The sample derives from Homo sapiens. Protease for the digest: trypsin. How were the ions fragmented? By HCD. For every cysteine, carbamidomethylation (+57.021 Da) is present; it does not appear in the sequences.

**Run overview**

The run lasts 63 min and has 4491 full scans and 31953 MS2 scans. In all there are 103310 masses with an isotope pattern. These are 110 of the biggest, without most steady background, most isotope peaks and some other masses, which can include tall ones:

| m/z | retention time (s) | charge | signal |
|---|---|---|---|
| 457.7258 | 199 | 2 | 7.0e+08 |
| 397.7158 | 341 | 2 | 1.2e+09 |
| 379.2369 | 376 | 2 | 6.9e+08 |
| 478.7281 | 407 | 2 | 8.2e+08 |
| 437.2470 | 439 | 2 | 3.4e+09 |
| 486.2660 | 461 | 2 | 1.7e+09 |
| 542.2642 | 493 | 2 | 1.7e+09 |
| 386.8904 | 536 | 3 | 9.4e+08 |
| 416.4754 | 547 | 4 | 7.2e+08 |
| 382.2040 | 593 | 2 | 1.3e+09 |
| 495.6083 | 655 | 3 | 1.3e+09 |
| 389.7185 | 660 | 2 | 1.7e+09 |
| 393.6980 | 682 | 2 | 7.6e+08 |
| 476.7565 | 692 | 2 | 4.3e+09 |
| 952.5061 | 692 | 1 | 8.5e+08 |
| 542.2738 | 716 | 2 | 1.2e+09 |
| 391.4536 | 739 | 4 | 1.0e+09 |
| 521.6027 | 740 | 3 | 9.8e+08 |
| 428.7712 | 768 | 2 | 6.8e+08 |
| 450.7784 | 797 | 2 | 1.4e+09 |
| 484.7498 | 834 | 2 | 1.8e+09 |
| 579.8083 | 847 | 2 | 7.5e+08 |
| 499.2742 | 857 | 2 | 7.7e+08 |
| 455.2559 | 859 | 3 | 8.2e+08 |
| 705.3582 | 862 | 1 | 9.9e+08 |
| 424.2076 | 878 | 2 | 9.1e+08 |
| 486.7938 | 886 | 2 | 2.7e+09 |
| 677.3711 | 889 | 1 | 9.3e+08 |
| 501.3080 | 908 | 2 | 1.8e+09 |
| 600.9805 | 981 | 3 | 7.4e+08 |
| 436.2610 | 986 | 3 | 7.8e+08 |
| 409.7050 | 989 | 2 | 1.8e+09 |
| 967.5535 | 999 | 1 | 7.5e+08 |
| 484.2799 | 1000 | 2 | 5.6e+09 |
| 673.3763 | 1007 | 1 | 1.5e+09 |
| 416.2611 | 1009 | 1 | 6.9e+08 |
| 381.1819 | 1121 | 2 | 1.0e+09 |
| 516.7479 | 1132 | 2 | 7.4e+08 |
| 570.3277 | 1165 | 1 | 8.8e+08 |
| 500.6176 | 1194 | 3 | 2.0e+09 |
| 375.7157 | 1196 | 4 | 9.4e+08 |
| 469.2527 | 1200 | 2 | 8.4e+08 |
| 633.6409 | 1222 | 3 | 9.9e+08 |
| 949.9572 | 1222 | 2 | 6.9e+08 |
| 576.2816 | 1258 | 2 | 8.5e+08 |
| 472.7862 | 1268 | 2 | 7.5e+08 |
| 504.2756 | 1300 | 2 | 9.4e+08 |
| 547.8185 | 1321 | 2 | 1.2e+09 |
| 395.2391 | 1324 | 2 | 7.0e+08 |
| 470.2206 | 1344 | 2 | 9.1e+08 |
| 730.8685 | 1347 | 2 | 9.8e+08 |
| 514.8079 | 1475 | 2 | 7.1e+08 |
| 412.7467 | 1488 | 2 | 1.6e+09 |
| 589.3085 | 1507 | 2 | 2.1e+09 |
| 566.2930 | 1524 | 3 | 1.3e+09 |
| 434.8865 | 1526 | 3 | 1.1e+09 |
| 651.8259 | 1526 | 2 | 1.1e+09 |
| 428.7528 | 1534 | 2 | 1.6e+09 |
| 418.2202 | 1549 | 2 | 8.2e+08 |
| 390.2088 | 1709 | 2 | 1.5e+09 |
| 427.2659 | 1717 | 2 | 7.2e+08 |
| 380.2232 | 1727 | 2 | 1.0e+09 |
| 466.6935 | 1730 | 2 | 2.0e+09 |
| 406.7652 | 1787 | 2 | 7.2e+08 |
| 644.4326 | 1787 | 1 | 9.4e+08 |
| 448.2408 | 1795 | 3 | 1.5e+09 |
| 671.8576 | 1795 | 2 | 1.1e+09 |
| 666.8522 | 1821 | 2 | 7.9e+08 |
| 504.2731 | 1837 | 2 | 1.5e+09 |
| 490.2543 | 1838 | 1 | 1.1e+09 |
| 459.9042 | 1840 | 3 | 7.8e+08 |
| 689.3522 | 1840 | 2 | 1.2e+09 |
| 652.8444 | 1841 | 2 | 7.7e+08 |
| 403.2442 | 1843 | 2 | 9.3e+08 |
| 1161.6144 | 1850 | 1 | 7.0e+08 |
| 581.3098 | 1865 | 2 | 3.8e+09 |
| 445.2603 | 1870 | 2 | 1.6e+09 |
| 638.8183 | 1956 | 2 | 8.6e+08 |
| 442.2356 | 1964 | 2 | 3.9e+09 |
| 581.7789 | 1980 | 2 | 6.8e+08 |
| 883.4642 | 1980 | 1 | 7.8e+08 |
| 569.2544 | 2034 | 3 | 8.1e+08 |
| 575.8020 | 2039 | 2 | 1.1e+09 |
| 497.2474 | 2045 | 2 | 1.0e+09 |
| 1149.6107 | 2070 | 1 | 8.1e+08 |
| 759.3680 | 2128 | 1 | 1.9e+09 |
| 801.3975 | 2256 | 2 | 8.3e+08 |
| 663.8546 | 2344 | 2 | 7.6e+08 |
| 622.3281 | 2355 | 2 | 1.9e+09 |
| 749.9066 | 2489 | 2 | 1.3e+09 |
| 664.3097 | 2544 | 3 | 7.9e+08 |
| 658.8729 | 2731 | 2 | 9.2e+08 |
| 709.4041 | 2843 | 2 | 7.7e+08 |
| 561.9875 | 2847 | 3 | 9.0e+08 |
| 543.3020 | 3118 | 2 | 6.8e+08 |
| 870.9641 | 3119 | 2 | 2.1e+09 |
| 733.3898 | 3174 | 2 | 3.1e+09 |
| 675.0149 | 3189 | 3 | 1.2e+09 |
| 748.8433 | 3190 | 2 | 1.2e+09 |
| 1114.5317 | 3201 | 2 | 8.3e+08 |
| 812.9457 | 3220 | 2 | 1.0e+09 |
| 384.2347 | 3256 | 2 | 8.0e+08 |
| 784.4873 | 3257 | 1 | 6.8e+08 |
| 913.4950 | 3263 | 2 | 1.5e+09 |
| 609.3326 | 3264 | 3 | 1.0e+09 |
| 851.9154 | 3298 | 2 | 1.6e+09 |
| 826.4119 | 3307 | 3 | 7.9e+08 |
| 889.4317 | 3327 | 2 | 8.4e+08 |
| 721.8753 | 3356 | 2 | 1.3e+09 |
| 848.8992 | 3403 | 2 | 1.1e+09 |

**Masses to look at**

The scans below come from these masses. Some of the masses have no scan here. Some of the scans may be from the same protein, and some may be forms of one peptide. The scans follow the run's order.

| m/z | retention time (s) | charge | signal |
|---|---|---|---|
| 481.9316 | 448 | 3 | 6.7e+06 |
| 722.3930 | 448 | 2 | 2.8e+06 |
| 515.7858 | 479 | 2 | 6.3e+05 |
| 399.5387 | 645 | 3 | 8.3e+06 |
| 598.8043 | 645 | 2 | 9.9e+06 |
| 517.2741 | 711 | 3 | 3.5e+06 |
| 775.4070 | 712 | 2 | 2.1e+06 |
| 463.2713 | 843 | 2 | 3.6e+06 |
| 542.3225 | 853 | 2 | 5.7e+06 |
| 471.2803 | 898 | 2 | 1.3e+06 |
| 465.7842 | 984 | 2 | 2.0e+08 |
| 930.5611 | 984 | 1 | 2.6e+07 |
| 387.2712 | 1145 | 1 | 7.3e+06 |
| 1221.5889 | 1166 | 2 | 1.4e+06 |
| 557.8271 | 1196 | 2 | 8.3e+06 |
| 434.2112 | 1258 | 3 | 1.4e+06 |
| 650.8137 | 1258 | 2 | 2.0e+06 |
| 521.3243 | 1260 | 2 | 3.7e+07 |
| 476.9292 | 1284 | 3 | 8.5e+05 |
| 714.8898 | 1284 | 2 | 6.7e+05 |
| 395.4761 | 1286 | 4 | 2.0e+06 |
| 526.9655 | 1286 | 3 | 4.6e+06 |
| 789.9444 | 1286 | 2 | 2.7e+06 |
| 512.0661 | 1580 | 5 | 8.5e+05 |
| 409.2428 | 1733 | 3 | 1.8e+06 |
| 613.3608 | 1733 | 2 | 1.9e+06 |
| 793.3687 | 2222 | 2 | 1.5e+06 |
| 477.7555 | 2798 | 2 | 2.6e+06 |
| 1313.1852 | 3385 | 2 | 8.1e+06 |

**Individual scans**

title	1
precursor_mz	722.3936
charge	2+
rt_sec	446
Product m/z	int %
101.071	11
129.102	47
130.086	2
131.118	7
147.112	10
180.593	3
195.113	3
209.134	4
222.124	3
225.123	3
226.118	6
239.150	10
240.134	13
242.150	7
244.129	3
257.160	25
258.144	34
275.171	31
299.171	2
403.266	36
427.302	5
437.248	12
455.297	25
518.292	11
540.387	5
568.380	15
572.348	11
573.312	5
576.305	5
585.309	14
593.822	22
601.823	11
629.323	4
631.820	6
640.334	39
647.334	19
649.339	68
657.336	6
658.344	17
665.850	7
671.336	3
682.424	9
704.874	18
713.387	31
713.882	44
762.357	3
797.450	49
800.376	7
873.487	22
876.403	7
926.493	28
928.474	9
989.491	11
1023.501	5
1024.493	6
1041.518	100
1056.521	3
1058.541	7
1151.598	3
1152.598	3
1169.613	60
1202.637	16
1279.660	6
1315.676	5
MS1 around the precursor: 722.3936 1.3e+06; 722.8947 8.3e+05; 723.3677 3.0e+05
Best hit: LQGK(+28.03)INDEDKQK
Probability correct: 0.90
Also possible: none
Peak assignments:
147.112  y1
275.171  y2
403.266  y3
518.292  y4
647.334  y5
762.357  y6
876.403  y7
989.491  y8
573.312  y9 2+
1202.637  y10
601.823  y10 2+
665.850  y11 2+
242.150  b2
299.171  b3
455.297  b4
568.380  b5
682.424  b6
797.450  b7
926.493  b8
1041.518  b9
1169.613  b10
585.309  b10 2+
649.339  b11 2+
129.102  y1-H2O
130.086  y1-NH3
257.160  y2-H2O
258.144  y2-NH3
629.323  y5-H2O
657.336  y11-NH3 2+
225.123  b2-NH3
1023.501  b9-H2O
1024.493  b9-NH3
1151.598  b10-H2O
576.305  b10-H2O 2+
1279.660  b11-H2O
640.334  b11-H2O 2+
427.302  a4
540.387  a5
713.387  precursor-H2O 2+
713.882  precursor-NH3 2+
244.129  internal-DK
101.071  imm Q
1152.598  b10-H2O M+1

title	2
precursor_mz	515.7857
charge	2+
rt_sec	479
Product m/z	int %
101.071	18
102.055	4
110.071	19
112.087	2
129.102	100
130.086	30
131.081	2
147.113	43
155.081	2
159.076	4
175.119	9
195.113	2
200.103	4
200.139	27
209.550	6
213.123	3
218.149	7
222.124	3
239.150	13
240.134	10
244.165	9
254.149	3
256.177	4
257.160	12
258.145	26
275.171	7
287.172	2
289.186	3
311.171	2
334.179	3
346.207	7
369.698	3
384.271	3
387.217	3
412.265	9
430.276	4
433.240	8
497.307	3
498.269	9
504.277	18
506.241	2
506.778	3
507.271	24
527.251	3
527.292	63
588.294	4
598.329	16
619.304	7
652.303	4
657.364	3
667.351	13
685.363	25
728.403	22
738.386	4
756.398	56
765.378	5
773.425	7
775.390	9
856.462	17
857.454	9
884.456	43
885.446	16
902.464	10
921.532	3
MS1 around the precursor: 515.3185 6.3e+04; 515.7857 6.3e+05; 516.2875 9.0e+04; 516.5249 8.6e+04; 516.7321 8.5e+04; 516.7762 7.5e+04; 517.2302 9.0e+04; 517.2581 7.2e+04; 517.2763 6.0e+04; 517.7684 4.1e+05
Best hit: ALARDSAQAK
Probability correct: 0.55
Also possible: ALARDASQAK (confidence 0.30)
These differ by one swap of neighbours.
Peak assignments for the first candidate:
147.113  y1
218.149  y2
346.207  y3
504.277  y5
619.304  y6
412.265  b4
527.292  b5
685.363  b7
884.456  b9
129.102  y1-H2O
130.086  y1-NH3
200.139  y2-H2O
667.351  b7-H2O
334.179  b7-H2O 2+
384.271  a4
657.364  a7
856.462  a9
506.778  precursor-H2O 2+
507.271  precursor-NH3 2+
101.071  imm Q
112.087  imm R-NH3

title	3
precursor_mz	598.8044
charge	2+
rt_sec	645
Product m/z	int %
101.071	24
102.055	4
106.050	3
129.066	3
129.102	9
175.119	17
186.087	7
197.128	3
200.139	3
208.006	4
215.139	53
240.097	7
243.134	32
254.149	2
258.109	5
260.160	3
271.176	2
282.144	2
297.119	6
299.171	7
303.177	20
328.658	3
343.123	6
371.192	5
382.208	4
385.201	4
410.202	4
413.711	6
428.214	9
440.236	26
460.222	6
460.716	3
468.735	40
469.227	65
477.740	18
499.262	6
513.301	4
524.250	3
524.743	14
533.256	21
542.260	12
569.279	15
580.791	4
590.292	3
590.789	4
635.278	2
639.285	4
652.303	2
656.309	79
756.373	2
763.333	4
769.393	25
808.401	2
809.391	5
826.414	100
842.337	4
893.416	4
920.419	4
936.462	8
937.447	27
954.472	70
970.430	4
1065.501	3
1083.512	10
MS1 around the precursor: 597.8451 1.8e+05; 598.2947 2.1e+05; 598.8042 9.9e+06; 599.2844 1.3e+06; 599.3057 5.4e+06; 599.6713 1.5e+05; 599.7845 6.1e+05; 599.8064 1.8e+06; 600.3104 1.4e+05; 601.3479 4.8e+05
Best hit: LEQGLSEHQR
Probability correct: 0.99
Also possible: none
Peak assignments:
175.119  y1
303.177  y2
440.236  y3
569.279  y4
656.309  y5
328.658  y5 2+
769.393  y6
385.201  y6 2+
826.414  y7
413.711  y7 2+
954.472  y8
477.740  y8 2+
1083.512  y9
542.260  y9 2+
243.134  b2
371.192  b3
428.214  b4
639.285  y5-NH3
808.401  y7-H2O
809.391  y7-NH3
936.462  y8-H2O
937.447  y8-NH3
468.735  y8-H2O 2+
469.227  y8-NH3 2+
1065.501  y9-H2O
533.256  y9-H2O 2+
410.202  b4-H2O
215.139  a2
590.292  precursor-NH3 2+
186.087  internal-QG
240.097  internal-EQ-H2O
258.109  internal-EQ
299.171  internal-QGL
101.071  imm Q
102.055  imm E
590.789  precursor-NH3 2+ M+1

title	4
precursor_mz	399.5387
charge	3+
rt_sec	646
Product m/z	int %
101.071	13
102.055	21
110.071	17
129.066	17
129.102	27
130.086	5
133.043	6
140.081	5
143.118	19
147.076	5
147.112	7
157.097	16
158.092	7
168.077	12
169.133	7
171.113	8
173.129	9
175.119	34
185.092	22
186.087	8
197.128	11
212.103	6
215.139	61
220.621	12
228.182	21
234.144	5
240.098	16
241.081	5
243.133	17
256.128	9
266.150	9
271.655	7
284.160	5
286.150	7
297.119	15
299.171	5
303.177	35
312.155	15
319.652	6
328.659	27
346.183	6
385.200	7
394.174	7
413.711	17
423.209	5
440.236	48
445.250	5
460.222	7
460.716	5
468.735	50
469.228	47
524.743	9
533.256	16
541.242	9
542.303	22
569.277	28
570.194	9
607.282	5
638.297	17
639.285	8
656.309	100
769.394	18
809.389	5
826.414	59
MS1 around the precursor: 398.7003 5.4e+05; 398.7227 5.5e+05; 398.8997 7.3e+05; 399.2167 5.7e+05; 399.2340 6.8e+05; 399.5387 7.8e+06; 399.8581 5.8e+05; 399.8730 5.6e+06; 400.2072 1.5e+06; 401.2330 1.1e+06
Same neutral mass as scan 3, at another charge and at about the same time. Shared peaks include that scan's y3, y4, y5, y5 2+, y6, y6 2+, y7 and y7 2+.
Best hit: LEQGLSEHQR
Probability correct: 0.99
Also possible: none
Peak assignments:
175.119  y1
303.177  y2
440.236  y3
220.621  y3 2+
569.277  y4
656.309  y5
328.659  y5 2+
769.394  y6
385.200  y6 2+
826.414  y7
413.711  y7 2+
243.133  b2
158.092  y1-NH3
286.150  y2-NH3
423.209  y3-NH3
638.297  y5-H2O
639.285  y5-NH3
319.652  y5-H2O 2+
809.389  y7-NH3
468.735  y8-H2O 2+
469.228  y8-NH3 2+
533.256  y9-H2O 2+
215.139  a2
143.118  internal-GL-CO
171.113  internal-GL
186.087  internal-QG
299.171  internal-QGL
101.071  imm Q
102.055  imm E
110.071  imm H

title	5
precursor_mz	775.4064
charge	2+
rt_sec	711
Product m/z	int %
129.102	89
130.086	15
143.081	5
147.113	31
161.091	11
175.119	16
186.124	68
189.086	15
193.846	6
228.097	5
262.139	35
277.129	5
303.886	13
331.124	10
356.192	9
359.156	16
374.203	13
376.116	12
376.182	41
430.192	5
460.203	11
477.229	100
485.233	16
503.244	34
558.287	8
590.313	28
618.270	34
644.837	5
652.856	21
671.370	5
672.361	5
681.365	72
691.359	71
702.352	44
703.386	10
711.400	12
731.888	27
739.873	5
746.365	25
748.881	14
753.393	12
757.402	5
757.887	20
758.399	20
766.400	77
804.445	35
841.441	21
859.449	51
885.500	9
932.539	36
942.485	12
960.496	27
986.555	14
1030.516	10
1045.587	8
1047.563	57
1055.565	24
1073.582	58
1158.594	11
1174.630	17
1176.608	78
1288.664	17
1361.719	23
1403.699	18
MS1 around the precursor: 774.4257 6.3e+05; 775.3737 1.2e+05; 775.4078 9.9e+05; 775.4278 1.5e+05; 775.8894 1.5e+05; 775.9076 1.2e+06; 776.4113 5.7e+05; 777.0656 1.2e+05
Best hit: STGKEN(+0.98)KITITNDK
Probability correct: 0.99
Also possible: none
Peak assignments:
147.113  y1
262.139  y2
376.182  y3
477.229  y4
590.313  y5
691.359  y6
804.445  y7
932.539  y8
1047.563  y9
1176.608  y10
652.856  y11 2+
1361.719  y12
681.365  y12 2+
731.888  y13 2+
189.086  b2
374.203  b4
503.244  b5
618.270  b6
746.365  b7
859.449  b8
960.496  b9
1073.582  b10
1174.630  b11
1288.664  b12
644.837  b12 2+
1403.699  b13
702.352  b13 2+
129.102  y1-H2O
130.086  y1-NH3
359.156  y3-NH3
460.203  y4-NH3
1158.594  y10-H2O
672.361  y12-H2O 2+
228.097  b3-H2O
356.192  b4-H2O
485.233  b5-H2O
841.441  b8-H2O
942.485  b9-H2O
1055.565  b10-H2O
161.091  a2
1045.587  a10
766.400  precursor-H2O 2+
186.124  internal-GK
331.124  internal-TND
430.192  internal-GKEN(+0.98)

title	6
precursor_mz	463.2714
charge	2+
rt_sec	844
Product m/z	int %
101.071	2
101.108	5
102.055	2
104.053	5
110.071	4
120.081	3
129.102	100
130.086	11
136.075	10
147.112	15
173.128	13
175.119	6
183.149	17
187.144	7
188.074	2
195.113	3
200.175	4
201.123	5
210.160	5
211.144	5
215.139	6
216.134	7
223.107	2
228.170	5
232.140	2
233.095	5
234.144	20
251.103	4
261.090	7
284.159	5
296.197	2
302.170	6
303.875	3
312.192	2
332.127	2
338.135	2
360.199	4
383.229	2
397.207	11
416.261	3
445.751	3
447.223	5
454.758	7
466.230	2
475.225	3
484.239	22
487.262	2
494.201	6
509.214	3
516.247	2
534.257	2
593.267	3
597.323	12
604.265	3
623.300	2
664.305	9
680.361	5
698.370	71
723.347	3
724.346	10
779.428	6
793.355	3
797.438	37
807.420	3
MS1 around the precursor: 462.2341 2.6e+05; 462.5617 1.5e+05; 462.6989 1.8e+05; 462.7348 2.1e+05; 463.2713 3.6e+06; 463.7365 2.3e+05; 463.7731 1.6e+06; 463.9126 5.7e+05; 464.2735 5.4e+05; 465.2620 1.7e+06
Best hit: KVTLSYSK
Probability correct: 0.99
Also possible: none
Peak assignments:
147.112  y1
234.144  y2
397.207  y3
484.239  y4
597.323  y5
698.370  y6
797.438  y7
228.170  b2
779.428  b7
129.102  y1-H2O
130.086  y1-NH3
216.134  y2-H2O
466.230  y4-H2O
680.361  y6-H2O
210.160  b2-H2O
211.144  b2-NH3
312.192  b3-NH3
101.108  a1
200.175  a2
454.758  precursor-NH3 2+
173.128  internal-VT-CO
187.144  internal-TL-CO
201.123  internal-VT
215.139  internal-TL
223.107  internal-SY-CO
251.103  internal-SY
284.159  internal-TLS-H2O
302.170  internal-TLS
338.135  internal-SYS
136.075  imm Y

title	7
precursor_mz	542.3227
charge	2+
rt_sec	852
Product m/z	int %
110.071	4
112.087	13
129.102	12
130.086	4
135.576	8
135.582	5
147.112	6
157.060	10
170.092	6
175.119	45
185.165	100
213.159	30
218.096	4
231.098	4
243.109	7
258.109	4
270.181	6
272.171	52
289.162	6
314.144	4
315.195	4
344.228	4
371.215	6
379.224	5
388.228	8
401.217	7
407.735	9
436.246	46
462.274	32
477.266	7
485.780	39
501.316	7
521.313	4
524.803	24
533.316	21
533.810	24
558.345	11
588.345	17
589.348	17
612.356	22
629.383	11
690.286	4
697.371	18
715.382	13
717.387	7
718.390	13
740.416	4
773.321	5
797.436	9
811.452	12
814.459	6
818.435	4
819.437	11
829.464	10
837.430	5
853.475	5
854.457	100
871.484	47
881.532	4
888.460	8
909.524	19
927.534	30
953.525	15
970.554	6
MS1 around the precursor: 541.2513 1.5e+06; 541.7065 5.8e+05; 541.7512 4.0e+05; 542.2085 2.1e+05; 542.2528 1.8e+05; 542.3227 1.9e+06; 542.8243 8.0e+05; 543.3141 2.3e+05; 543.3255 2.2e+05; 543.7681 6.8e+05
Best hit: LVGGQAGLGRR
Probability correct: 0.99
Also possible: none
Peak assignments:
175.119  y1
558.345  y5
629.383  y6
315.195  y6 2+
379.224  y7 2+
814.459  y8
407.735  y8 2+
871.484  y9
436.246  y9 2+
970.554  y10
485.780  y10 2+
213.159  b2
270.181  b3
909.524  b10
371.215  y3-NH3
612.356  y6-NH3
740.416  y7-NH3
797.436  y8-NH3
854.457  y9-NH3
953.525  y10-NH3
477.266  y10-NH3 2+
185.165  a2
881.532  a10
533.316  precursor-H2O 2+
533.810  precursor-NH3 2+
243.109  internal-GGQ
314.144  internal-GGQA
112.087  imm R-NH3

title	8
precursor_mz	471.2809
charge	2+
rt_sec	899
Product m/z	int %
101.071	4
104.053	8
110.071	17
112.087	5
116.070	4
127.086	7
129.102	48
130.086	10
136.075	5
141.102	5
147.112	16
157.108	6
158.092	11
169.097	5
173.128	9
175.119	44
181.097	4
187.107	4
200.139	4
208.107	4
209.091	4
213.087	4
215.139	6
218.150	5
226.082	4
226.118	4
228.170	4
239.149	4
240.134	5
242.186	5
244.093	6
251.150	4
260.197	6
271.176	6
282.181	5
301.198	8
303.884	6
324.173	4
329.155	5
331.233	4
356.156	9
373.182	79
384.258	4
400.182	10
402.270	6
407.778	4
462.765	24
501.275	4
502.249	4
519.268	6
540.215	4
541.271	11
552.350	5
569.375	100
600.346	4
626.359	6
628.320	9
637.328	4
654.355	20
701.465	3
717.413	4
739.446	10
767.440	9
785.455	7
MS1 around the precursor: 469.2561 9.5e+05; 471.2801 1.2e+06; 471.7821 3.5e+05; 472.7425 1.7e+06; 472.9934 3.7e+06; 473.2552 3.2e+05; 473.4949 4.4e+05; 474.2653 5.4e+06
Best hit: RTDPALLR
Probability correct: 0.99
Also possible: none
Peak assignments:
175.119  y1
569.375  y5
785.455  y7
373.182  b3
541.271  b5
654.355  b6
767.440  b7
157.108  y1-H2O
158.092  y1-NH3
271.176  y2-NH3
384.258  y3-NH3
552.350  y5-NH3
356.156  b3-NH3
637.328  b6-NH3
626.359  a6
739.446  a7
462.765  precursor-NH3 2+
141.102  internal-PA-CO
169.097  internal-PA
213.087  internal-DP
282.181  internal-PAL
112.087  imm R-NH3

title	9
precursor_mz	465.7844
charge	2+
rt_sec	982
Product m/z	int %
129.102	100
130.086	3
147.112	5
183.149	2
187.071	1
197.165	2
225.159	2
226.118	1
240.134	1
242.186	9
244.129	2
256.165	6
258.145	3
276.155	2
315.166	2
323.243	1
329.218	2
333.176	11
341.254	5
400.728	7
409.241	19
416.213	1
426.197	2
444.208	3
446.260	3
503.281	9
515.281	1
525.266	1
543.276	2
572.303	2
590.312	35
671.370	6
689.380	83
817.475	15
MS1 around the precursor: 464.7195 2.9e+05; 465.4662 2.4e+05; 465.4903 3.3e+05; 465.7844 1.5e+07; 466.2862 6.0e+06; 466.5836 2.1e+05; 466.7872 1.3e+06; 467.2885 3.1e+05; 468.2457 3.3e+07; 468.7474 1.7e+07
Best hit: IKVSGLGEK
Probability correct: 0.99
Also possible: none
Peak assignments:
147.112  y1
276.155  y2
333.176  y3
446.260  y4
503.281  y5
590.312  y6
689.380  y7
817.475  y8
409.241  y8 2+
242.186  b2
341.254  b3
129.102  y1-H2O
130.086  y1-NH3
258.145  y2-H2O
315.166  y3-H2O
572.303  y6-H2O
671.370  y7-H2O
400.728  y8-NH3 2+
225.159  b2-NH3
323.243  b3-H2O
187.071  internal-GE
226.118  internal-VSG-H2O
244.129  internal-VSG

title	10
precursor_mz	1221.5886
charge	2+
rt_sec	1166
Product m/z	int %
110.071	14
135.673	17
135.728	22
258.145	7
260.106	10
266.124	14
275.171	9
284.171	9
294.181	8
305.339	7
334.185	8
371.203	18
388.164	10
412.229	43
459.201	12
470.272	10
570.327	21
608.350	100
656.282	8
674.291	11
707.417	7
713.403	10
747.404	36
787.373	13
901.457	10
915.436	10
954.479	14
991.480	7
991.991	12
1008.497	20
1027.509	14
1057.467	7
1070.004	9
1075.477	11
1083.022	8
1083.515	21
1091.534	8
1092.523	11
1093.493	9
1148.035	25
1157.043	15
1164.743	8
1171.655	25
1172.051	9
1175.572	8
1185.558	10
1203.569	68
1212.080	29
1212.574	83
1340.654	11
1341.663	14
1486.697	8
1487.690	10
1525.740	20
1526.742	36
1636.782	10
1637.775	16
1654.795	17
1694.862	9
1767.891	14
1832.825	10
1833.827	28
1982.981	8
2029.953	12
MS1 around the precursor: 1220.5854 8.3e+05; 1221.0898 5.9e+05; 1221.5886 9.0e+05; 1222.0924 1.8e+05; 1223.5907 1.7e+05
Best hit: VCQASQLQGQ(+0.98)KEESCVPVHQK as its M+1 isotope
Probability correct: 0.80
Also possible: VCQASQLQ(+0.98)GQKEESCVPVHQK as its M+1 isotope (confidence 0.05)
Peak assignments for the first candidate:
275.171  y2
412.229  y3
608.350  y5
707.417  y6
954.479  y8
1083.515  y9
1212.574  y10
1340.654  y11
1526.742  y13
1654.795  y14
1767.891  y15
1982.981  y17
991.991  y17 2+
1027.509  y18 2+
1091.534  y19 2+
260.106  b2
388.164  b3
459.201  b4
674.291  b6
787.373  b7
915.436  b8
1487.690  b13
1833.827  b16
2029.953  b18
1148.035  b20 2+
258.145  y2-NH3
1636.782  y14-H2O
1637.775  y14-NH3
1083.022  y19-NH3 2+
656.282  b6-H2O
1075.477  b19-NH3 2+
1212.080  precursor-H2O 2+
266.124  internal-HQ
334.185  internal-PVH
110.071  imm H
1341.663  y11 M+1

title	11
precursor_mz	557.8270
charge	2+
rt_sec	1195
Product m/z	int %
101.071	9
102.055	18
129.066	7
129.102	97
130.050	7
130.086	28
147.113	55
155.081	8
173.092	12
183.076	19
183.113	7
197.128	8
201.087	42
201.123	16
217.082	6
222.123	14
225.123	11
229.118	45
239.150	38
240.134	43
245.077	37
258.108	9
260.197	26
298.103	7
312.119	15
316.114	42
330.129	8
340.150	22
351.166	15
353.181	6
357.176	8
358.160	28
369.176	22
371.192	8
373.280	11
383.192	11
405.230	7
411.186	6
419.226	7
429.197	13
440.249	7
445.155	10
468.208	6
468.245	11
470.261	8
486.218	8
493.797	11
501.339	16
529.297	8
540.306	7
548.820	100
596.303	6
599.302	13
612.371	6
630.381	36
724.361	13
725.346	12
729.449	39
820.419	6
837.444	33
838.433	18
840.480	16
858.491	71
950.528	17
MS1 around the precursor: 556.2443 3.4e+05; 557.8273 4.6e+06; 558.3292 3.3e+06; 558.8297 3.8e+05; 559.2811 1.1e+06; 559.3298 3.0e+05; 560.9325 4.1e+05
Best hit: QKEVEQLIK
Probability correct: 0.99
Also possible: none
Peak assignments:
147.113  y1
260.197  y2
373.280  y3
501.339  y4
630.381  y5
729.449  y6
858.491  y7
493.797  y8 2+
129.102  y1-H2O
130.086  y1-NH3
612.371  y5-H2O
840.480  y7-H2O
239.150  b2-H2O
240.134  b2-NH3
369.176  b3-NH3
468.245  b4-NH3
596.303  b5-H2O
724.361  b6-H2O
725.346  b6-NH3
837.444  b7-H2O
838.433  b7-NH3
419.226  b7-H2O 2+
950.528  b8-H2O
101.071  a1
548.820  precursor-H2O 2+
201.123  internal-EV-CO
229.118  internal-EV
258.108  internal-EQ
340.150  internal-EVE-H2O
353.181  internal-EQL-H2O
357.176  internal-VEQ
358.160  internal-EVE
371.192  internal-EQL
470.261  internal-VEQL
486.218  internal-EVEQ
102.055  imm E

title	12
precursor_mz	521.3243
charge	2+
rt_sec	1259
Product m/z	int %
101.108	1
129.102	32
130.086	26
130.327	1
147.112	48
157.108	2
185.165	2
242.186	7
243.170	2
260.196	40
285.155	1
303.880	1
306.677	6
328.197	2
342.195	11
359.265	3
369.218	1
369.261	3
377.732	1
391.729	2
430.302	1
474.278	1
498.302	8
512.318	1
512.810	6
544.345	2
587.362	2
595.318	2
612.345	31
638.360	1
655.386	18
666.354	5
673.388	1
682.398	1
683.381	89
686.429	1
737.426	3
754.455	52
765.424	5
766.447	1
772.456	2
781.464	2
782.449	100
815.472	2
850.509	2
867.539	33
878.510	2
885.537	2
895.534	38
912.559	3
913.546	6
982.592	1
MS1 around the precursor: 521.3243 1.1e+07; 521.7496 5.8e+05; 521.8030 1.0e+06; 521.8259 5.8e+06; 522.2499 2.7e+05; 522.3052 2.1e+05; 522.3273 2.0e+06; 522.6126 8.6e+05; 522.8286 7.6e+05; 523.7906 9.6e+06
Best hit: RLVENAVLK
Probability correct: 0.99
Also possible: none
Peak assignments:
147.112  y1
260.196  y2
359.265  y3
430.302  y4
544.345  y5
673.388  y6
772.456  y7
885.537  y8
369.261  b3
498.302  b4
612.345  b5
306.677  b5 2+
683.381  b6
342.195  b6 2+
782.449  b7
391.729  b7 2+
895.534  b8
129.102  y1-H2O
130.086  y1-NH3
242.186  y2-H2O
243.170  y2-NH3
595.318  b5-NH3
666.354  b6-NH3
765.424  b7-NH3
878.510  b8-NH3
655.386  a6
754.455  a7
867.539  a8
512.318  precursor-H2O 2+
512.810  precursor-NH3 2+
285.155  internal-NAV
101.108  imm K

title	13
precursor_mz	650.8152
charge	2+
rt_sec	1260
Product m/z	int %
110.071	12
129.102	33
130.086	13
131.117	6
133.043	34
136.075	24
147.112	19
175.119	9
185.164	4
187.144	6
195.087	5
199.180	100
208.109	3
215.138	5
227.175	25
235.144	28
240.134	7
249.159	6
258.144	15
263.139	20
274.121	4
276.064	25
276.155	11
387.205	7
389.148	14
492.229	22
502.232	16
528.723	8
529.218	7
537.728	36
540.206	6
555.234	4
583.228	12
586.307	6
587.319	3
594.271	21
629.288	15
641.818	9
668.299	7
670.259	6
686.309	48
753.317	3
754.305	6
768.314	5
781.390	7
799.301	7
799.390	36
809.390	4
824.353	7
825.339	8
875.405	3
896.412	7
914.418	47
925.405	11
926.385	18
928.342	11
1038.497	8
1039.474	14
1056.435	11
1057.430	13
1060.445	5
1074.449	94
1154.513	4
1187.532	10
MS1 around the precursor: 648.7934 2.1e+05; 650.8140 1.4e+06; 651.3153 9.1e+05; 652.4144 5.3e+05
Best hit: LLCDIGHSEEK
Probability correct: 0.99
Also possible: none
Peak assignments:
147.112  y1
276.155  y2
492.229  y4
629.288  y5
686.309  y6
799.390  y7
914.418  y8
1074.449  y9
537.728  y9 2+
1187.532  y10
594.271  y10 2+
227.175  b2
387.205  b3
502.232  b4
809.390  b7
1154.513  b10
129.102  y1-H2O
130.086  y1-NH3
258.144  y2-H2O
668.299  y6-H2O
1056.435  y9-H2O
1057.430  y9-NH3
528.723  y9-H2O 2+
529.218  y9-NH3 2+
199.180  a2
195.087  internal-GH
274.121  internal-LC
276.064  internal-CD
389.148  internal-LCD
110.071  imm H
133.043  imm C(cam)

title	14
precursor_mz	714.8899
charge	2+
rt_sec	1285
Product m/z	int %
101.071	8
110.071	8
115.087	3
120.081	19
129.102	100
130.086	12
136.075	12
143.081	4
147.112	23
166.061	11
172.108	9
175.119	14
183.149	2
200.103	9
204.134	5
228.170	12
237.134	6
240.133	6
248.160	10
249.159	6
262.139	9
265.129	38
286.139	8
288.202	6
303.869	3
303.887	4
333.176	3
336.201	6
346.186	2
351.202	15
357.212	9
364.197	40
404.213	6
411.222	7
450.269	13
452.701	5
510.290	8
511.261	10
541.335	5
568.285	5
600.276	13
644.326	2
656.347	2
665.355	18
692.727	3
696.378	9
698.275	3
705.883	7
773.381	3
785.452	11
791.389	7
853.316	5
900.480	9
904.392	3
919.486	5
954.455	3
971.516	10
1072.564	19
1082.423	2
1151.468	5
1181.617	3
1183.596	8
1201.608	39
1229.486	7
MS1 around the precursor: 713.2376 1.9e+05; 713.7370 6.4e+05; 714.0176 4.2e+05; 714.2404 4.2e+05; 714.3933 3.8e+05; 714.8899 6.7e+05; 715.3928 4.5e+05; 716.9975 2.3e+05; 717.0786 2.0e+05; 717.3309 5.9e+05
Best hit: VKETADFKVYTK
Probability correct: 0.99
Also possible: none
Peak assignments:
147.112  y1
248.160  y2
411.222  y3
510.290  y4
785.452  y6
900.480  y7
971.516  y8
1072.564  y9
1201.608  y10
665.355  y11 2+
228.170  b2
357.212  b3
644.326  b6
791.389  b7
919.486  b8
1181.617  b10
129.102  y1-H2O
130.086  y1-NH3
1183.596  y10-H2O
656.347  y11-H2O 2+
773.381  b7-H2O
705.883  precursor-H2O 2+
120.081  imm F
136.075  imm Y

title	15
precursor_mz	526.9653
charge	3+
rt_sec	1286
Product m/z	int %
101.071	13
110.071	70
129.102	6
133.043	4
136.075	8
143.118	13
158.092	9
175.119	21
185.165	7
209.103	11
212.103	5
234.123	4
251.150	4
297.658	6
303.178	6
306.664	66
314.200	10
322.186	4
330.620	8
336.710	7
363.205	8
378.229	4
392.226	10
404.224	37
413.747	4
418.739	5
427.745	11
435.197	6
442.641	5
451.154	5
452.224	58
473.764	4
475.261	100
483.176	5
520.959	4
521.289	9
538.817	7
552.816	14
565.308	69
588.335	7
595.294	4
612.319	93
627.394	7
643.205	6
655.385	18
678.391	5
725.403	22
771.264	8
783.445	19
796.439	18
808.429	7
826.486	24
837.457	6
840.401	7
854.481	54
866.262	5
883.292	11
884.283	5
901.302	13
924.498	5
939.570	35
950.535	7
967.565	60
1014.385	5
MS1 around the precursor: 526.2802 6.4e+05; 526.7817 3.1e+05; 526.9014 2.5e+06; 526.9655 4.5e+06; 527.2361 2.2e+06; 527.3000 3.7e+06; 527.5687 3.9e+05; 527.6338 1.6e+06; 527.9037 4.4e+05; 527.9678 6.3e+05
Best hit: GIGR(+14.02)GTVQALHATGAR
Probability correct: 0.80
Also possible: none
Peak assignments:
175.119  y1
303.178  y3
404.224  y4
475.261  y5
612.319  y6
306.664  y6 2+
725.403  y7
363.205  y7 2+
796.439  y8
924.498  y9
655.385  b7
783.445  b8
392.226  b8 2+
854.481  b9
427.745  b9 2+
967.565  b10
552.816  b11 2+
588.335  b12 2+
158.092  y1-NH3
595.294  y6-NH3
297.658  y6-H2O 2+
837.457  b9-NH3
418.739  b9-H2O 2+
950.535  b10-NH3
143.118  a2
627.394  a7
826.486  a9
939.570  a10
520.959  precursor-H2O 3+
521.289  precursor-NH3 3+
209.103  internal-HA
251.150  internal-LH
322.186  internal-ALH
101.071  imm Q
110.071  imm H

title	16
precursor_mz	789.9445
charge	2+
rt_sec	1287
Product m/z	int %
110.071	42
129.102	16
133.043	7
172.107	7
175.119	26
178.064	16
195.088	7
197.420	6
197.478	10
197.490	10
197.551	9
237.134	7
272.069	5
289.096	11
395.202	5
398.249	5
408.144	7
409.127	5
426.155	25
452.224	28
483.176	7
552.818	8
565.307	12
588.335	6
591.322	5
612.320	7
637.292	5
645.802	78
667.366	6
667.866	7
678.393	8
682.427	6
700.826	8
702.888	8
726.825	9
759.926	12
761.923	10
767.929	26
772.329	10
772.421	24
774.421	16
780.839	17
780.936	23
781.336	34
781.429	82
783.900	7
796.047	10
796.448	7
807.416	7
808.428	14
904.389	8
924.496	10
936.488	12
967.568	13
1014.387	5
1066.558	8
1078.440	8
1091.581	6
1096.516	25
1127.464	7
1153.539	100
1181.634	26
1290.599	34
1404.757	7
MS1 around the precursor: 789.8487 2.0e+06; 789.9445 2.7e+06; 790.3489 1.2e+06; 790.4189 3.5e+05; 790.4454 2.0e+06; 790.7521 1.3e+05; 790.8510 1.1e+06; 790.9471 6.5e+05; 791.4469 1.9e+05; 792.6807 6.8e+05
Best hit: GIGR(+14.02)GTVQALHATGAR
Probability correct: 0.85
Also possible: none
Peak assignments:
175.119  y1
612.320  y6
796.448  y8
924.496  y9
1181.634  y12
591.322  y12 2+
398.249  b4
967.568  b10
552.818  b11 2+
588.335  b12 2+
667.366  b14 2+
1404.757  b15
702.888  b15 2+
667.866  y13-NH3 2+
780.936  precursor-H2O 2+
781.429  precursor-NH3 2+
110.071  imm H

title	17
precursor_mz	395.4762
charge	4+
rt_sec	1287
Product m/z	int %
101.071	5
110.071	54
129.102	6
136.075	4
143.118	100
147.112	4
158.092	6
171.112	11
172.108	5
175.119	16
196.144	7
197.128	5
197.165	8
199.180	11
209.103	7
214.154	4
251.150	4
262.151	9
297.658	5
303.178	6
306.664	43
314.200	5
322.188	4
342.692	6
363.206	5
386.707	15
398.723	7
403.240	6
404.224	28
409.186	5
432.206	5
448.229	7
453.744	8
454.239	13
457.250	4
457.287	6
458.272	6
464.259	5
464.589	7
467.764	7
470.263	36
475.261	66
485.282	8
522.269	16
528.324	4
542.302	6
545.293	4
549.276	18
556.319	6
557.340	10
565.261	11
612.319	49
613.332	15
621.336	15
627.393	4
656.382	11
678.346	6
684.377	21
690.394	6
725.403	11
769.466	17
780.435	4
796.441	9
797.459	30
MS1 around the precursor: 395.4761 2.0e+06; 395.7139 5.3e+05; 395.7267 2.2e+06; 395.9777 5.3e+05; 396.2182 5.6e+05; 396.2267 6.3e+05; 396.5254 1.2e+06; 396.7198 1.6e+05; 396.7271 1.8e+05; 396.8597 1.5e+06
Same neutral mass as scan 16, at another charge and at about the same time. Recurring here: scan 16's y1, y6 and y8.
Best hit: GIGR(+14.02)GTVQALHATGAR
Probability correct: 0.75
Also possible: none
Peak assignments:
175.119  y1
303.178  y3
404.224  y4
475.261  y5
612.319  y6
306.664  y6 2+
725.403  y7
363.206  y7 2+
796.441  y8
398.723  y8 2+
470.263  y14 3+
171.112  b2
556.319  b6
158.092  y1-NH3
457.250  y5-H2O
297.658  y6-H2O 2+
453.744  y9-H2O 2+
454.239  y9-NH3 2+
143.118  a2
528.324  a6
209.103  internal-HA
251.150  internal-LH
322.188  internal-ALH
101.071  imm Q
110.071  imm H

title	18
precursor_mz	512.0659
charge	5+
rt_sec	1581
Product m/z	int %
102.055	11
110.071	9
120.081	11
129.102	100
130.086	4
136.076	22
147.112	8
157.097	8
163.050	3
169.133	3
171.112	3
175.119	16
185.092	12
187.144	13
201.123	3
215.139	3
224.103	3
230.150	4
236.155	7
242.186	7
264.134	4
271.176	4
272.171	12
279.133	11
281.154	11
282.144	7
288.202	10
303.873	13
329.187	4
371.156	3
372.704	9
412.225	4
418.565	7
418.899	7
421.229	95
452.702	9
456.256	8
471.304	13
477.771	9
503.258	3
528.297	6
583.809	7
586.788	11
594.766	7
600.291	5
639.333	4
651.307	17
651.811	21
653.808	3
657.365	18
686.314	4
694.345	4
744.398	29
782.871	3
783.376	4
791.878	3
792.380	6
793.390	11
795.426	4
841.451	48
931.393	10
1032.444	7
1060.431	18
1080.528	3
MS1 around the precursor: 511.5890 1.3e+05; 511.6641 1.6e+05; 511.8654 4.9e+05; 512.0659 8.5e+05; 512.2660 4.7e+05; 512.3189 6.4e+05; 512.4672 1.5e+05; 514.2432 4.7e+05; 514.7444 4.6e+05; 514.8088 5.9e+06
Best hit: IKGDAMGRVDEEPTTLPSGEAKPR as its M+2 isotope
Probability correct: 0.90
Also possible: none
Peak assignments:
175.119  y1
272.171  y2
471.304  y4
236.155  y4 2+
657.365  y6
329.187  y6 2+
744.398  y7
372.704  y7 2+
841.451  y8
421.229  y8 2+
281.154  y8 3+
477.771  y9 2+
528.297  y10 2+
418.565  y12 3+
242.186  b2
586.788  b11 2+
651.307  b12 2+
412.225  y8-H2O 2+
791.878  b15-H2O 2+
157.097  internal-PS-CO
185.092  internal-PS
187.144  internal-TL-CO
215.139  internal-TL
371.156  internal-PSGE
102.055  imm E
418.899  y12 3+ M+1
651.811  b12 2+ M+1
792.380  b15-H2O 2+ M+1

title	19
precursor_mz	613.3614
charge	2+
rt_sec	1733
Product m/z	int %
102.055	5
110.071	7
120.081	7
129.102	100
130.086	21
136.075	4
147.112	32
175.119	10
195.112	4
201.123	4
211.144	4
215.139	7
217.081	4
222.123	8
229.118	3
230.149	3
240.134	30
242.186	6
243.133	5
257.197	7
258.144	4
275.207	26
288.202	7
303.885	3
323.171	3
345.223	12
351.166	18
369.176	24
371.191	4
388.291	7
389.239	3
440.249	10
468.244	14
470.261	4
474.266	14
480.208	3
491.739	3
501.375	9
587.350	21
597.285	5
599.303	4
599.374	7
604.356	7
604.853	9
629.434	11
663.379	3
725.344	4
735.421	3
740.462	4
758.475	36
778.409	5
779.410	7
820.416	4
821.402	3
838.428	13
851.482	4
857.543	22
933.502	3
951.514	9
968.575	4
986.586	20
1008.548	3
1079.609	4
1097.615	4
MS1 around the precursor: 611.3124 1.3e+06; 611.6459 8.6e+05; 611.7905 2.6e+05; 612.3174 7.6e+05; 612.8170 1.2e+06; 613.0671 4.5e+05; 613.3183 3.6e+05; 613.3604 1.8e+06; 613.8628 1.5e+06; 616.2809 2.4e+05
Best hit: (-17.03)-QKEVEQLIKK
Probability correct: 0.99
Also possible: none
Peak assignments:
147.112  y1
275.207  y2
388.291  y3
501.375  y4
629.434  y5
758.475  y6
857.543  y7
986.586  y8
240.134  b2
369.176  b3
468.244  b4
597.285  b5
725.344  b6
838.428  b7
951.514  b8
1079.609  b9
129.102  y1-H2O
130.086  y1-NH3
257.197  y2-H2O
740.462  y6-H2O
968.575  y8-H2O
222.123  b2-H2O
351.166  b3-H2O
820.416  b7-H2O
821.402  b7-NH3
933.502  b8-H2O
440.249  a4
604.356  precursor-H2O 2+
604.853  precursor-NH3 2+
201.123  internal-EV-CO
229.118  internal-EV
230.149  internal-KE-CO
242.186  internal-IK
258.144  internal-KE
371.191  internal-EQL
470.261  internal-VEQL
102.055  imm E

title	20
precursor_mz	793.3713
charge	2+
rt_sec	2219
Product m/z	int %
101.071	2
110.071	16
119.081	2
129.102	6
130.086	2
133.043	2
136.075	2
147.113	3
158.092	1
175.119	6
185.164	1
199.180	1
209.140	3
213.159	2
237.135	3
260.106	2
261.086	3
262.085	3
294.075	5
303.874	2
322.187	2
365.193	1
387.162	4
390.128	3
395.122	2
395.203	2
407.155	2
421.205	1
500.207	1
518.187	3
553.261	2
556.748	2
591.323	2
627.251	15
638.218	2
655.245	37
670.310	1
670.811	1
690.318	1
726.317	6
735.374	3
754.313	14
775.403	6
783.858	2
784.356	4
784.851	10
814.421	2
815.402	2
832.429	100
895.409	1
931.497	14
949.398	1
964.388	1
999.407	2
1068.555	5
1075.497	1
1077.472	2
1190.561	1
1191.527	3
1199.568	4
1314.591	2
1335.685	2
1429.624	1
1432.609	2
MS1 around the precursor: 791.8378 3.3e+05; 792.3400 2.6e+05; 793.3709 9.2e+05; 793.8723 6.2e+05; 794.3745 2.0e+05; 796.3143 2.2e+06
Best hit: YNEQ(-17.03)HVPGSPFTAR
Probability correct: 0.35
Also possible: YN(-17.03)EQHVPGSPFTAR (confidence 0.35)
The site of the modification is ambiguous.
Peak assignments for the first candidate:
175.119  y1
591.323  y5
735.374  y7
832.429  y8
931.497  y9
1068.555  y10
407.155  b3
518.187  b4
655.245  b5
754.313  b6
158.092  y1-NH3
814.421  y8-H2O
815.402  y8-NH3
261.086  b2-NH3
390.128  b3-NH3
638.218  b5-NH3
627.251  a5
726.317  a6
784.851  precursor-NH3 2+
209.140  internal-HV-CO
237.135  internal-HV
110.071  imm H
136.075  imm Y

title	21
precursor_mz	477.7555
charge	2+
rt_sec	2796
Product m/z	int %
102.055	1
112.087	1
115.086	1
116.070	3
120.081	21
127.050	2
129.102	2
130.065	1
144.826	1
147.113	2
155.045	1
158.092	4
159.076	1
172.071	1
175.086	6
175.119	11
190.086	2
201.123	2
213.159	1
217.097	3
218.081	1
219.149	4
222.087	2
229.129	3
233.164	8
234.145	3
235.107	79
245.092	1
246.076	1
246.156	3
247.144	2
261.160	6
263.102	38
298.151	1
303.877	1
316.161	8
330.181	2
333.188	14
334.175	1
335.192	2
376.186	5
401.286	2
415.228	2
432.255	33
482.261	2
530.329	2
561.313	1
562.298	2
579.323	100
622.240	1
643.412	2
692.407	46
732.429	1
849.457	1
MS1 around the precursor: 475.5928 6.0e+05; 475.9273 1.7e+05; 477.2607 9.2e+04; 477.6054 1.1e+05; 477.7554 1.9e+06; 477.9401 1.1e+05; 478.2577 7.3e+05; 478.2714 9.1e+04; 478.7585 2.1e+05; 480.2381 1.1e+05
Best hit: DFIFVSAR
Probability correct: 0.99
Also possible: none
Peak assignments:
175.119  y1
246.156  y2
333.188  y3
432.255  y4
579.323  y5
692.407  y6
263.102  b2
376.186  b3
158.092  y1-NH3
229.129  y2-NH3
316.161  y3-NH3
415.228  y4-NH3
561.313  y5-H2O
562.298  y5-NH3
245.092  b2-H2O
235.107  a2
159.076  internal-SA
219.149  internal-FV-CO
233.164  internal-FI-CO
247.144  internal-FV
261.160  internal-FI
334.175  internal-FVS
112.087  imm R-NH3
120.081  imm F

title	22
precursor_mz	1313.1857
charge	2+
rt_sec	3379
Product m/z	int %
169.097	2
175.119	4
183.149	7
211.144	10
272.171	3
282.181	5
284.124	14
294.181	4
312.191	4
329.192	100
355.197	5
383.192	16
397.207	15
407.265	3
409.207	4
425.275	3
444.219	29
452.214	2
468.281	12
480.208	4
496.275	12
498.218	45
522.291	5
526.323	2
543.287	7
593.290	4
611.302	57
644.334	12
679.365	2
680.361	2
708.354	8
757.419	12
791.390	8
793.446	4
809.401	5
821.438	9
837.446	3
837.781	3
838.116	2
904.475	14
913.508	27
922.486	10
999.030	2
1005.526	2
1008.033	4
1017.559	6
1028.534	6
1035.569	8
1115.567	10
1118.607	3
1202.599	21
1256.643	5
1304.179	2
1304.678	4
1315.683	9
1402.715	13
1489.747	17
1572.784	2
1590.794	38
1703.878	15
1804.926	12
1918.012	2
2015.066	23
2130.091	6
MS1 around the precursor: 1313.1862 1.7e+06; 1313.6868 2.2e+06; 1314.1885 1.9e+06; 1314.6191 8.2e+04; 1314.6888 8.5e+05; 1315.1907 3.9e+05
Best hit: none found

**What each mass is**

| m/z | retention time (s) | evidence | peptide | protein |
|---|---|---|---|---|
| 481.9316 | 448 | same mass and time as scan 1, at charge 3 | LQGK(+28.03)INDEDKQK | HSPA8 |
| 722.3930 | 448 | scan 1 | LQGK(+28.03)INDEDKQK | HSPA8 |
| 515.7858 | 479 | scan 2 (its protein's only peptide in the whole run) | ALARDSAQAK (uncertain) | FES, if the peptide is right (rests on one peptide) |
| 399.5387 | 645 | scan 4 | LEQGLSEHQR | LRSAM1 |
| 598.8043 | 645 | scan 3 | LEQGLSEHQR | LRSAM1 |
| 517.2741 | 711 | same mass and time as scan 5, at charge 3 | STGKEN(+0.98)KITITNDK | HSPA8 (or a close relative) |
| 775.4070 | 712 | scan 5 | STGKEN(+0.98)KITITNDK | HSPA8 (or a close relative) |
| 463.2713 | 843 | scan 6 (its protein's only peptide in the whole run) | KVTLSYSK | WASHC2C (rests on one peptide) |
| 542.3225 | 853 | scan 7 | LVGGQAGLGRR | EMILIN1 |
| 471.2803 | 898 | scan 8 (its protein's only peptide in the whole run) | RTDPALLR | SARM1 (rests on one peptide) |
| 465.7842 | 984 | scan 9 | IKVSGLGEK | FLNA |
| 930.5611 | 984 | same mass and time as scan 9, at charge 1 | IKVSGLGEK | FLNA |
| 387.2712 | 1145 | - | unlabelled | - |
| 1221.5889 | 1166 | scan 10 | VCQASQLQGQ(+0.98)KEESCVPVHQK as its M+1 isotope (uncertain) | AKAP1 |
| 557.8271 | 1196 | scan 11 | QKEVEQLIK | PSMA4 |
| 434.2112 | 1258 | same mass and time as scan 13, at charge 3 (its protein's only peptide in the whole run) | LLCDIGHSEEK | RICTOR (rests on one peptide) |
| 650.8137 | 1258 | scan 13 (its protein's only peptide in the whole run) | LLCDIGHSEEK | RICTOR (rests on one peptide) |
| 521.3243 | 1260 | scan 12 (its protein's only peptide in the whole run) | RLVENAVLK | AKAP7 (rests on one peptide) |
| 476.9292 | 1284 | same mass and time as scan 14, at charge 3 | VKETADFKVYTK | FLNA |
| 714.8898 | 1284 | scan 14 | VKETADFKVYTK | FLNA |
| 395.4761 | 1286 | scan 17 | GIGR(+14.02)GTVQALHATGAR (uncertain) | DCXR, if the peptide is right |
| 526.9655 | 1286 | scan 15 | GIGR(+14.02)GTVQALHATGAR (uncertain) | DCXR, if the peptide is right |
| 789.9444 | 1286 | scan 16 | GIGR(+14.02)GTVQALHATGAR | DCXR |
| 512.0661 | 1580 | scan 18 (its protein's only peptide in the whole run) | IKGDAMGRVDEEPTTLPSGEAKPR as its M+2 isotope | WASHC2C (rests on one peptide) |
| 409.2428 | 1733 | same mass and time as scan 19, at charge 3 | (-17.03)-QKEVEQLIKK | PSMA4 |
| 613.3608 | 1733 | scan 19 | (-17.03)-QKEVEQLIKK | PSMA4 |
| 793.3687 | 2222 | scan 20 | YNEQ(-17.03)HVPGSPFTAR (only a guess) | FLNA, if the peptide is right |
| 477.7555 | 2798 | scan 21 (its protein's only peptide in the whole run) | DFIFVSAR | INPPL1 (rests on one peptide) |
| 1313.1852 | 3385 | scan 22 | unlabelled | - |

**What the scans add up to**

- Scans 1 and 5: 2 peptides of Heat shock cognate 71 kDa protein (HSPA8, P11142). These scans cover residues 494-507 and 558-569 of its 646 residues. 1 of the peptides could also come from a close relative.
- Scans 6 and 18: 2 peptides of WASH complex subunit 2C (WASHC2C, Q9Y4E1). These scans cover residues 297-320 and 516-523 of its 1341 residues.
- Scans 9 and 14: 2 peptides of Filamin-A (FLNA, P21333). These scans cover residues 497-508 and 974-982 of its 2647 residues. Scan 20 may belong here too.
- Scans 11 and 19: 2 peptides of Proteasome subunit alpha type-4 (PSMA4, P25789). These scans cover residues 230-239 of its 261 residues.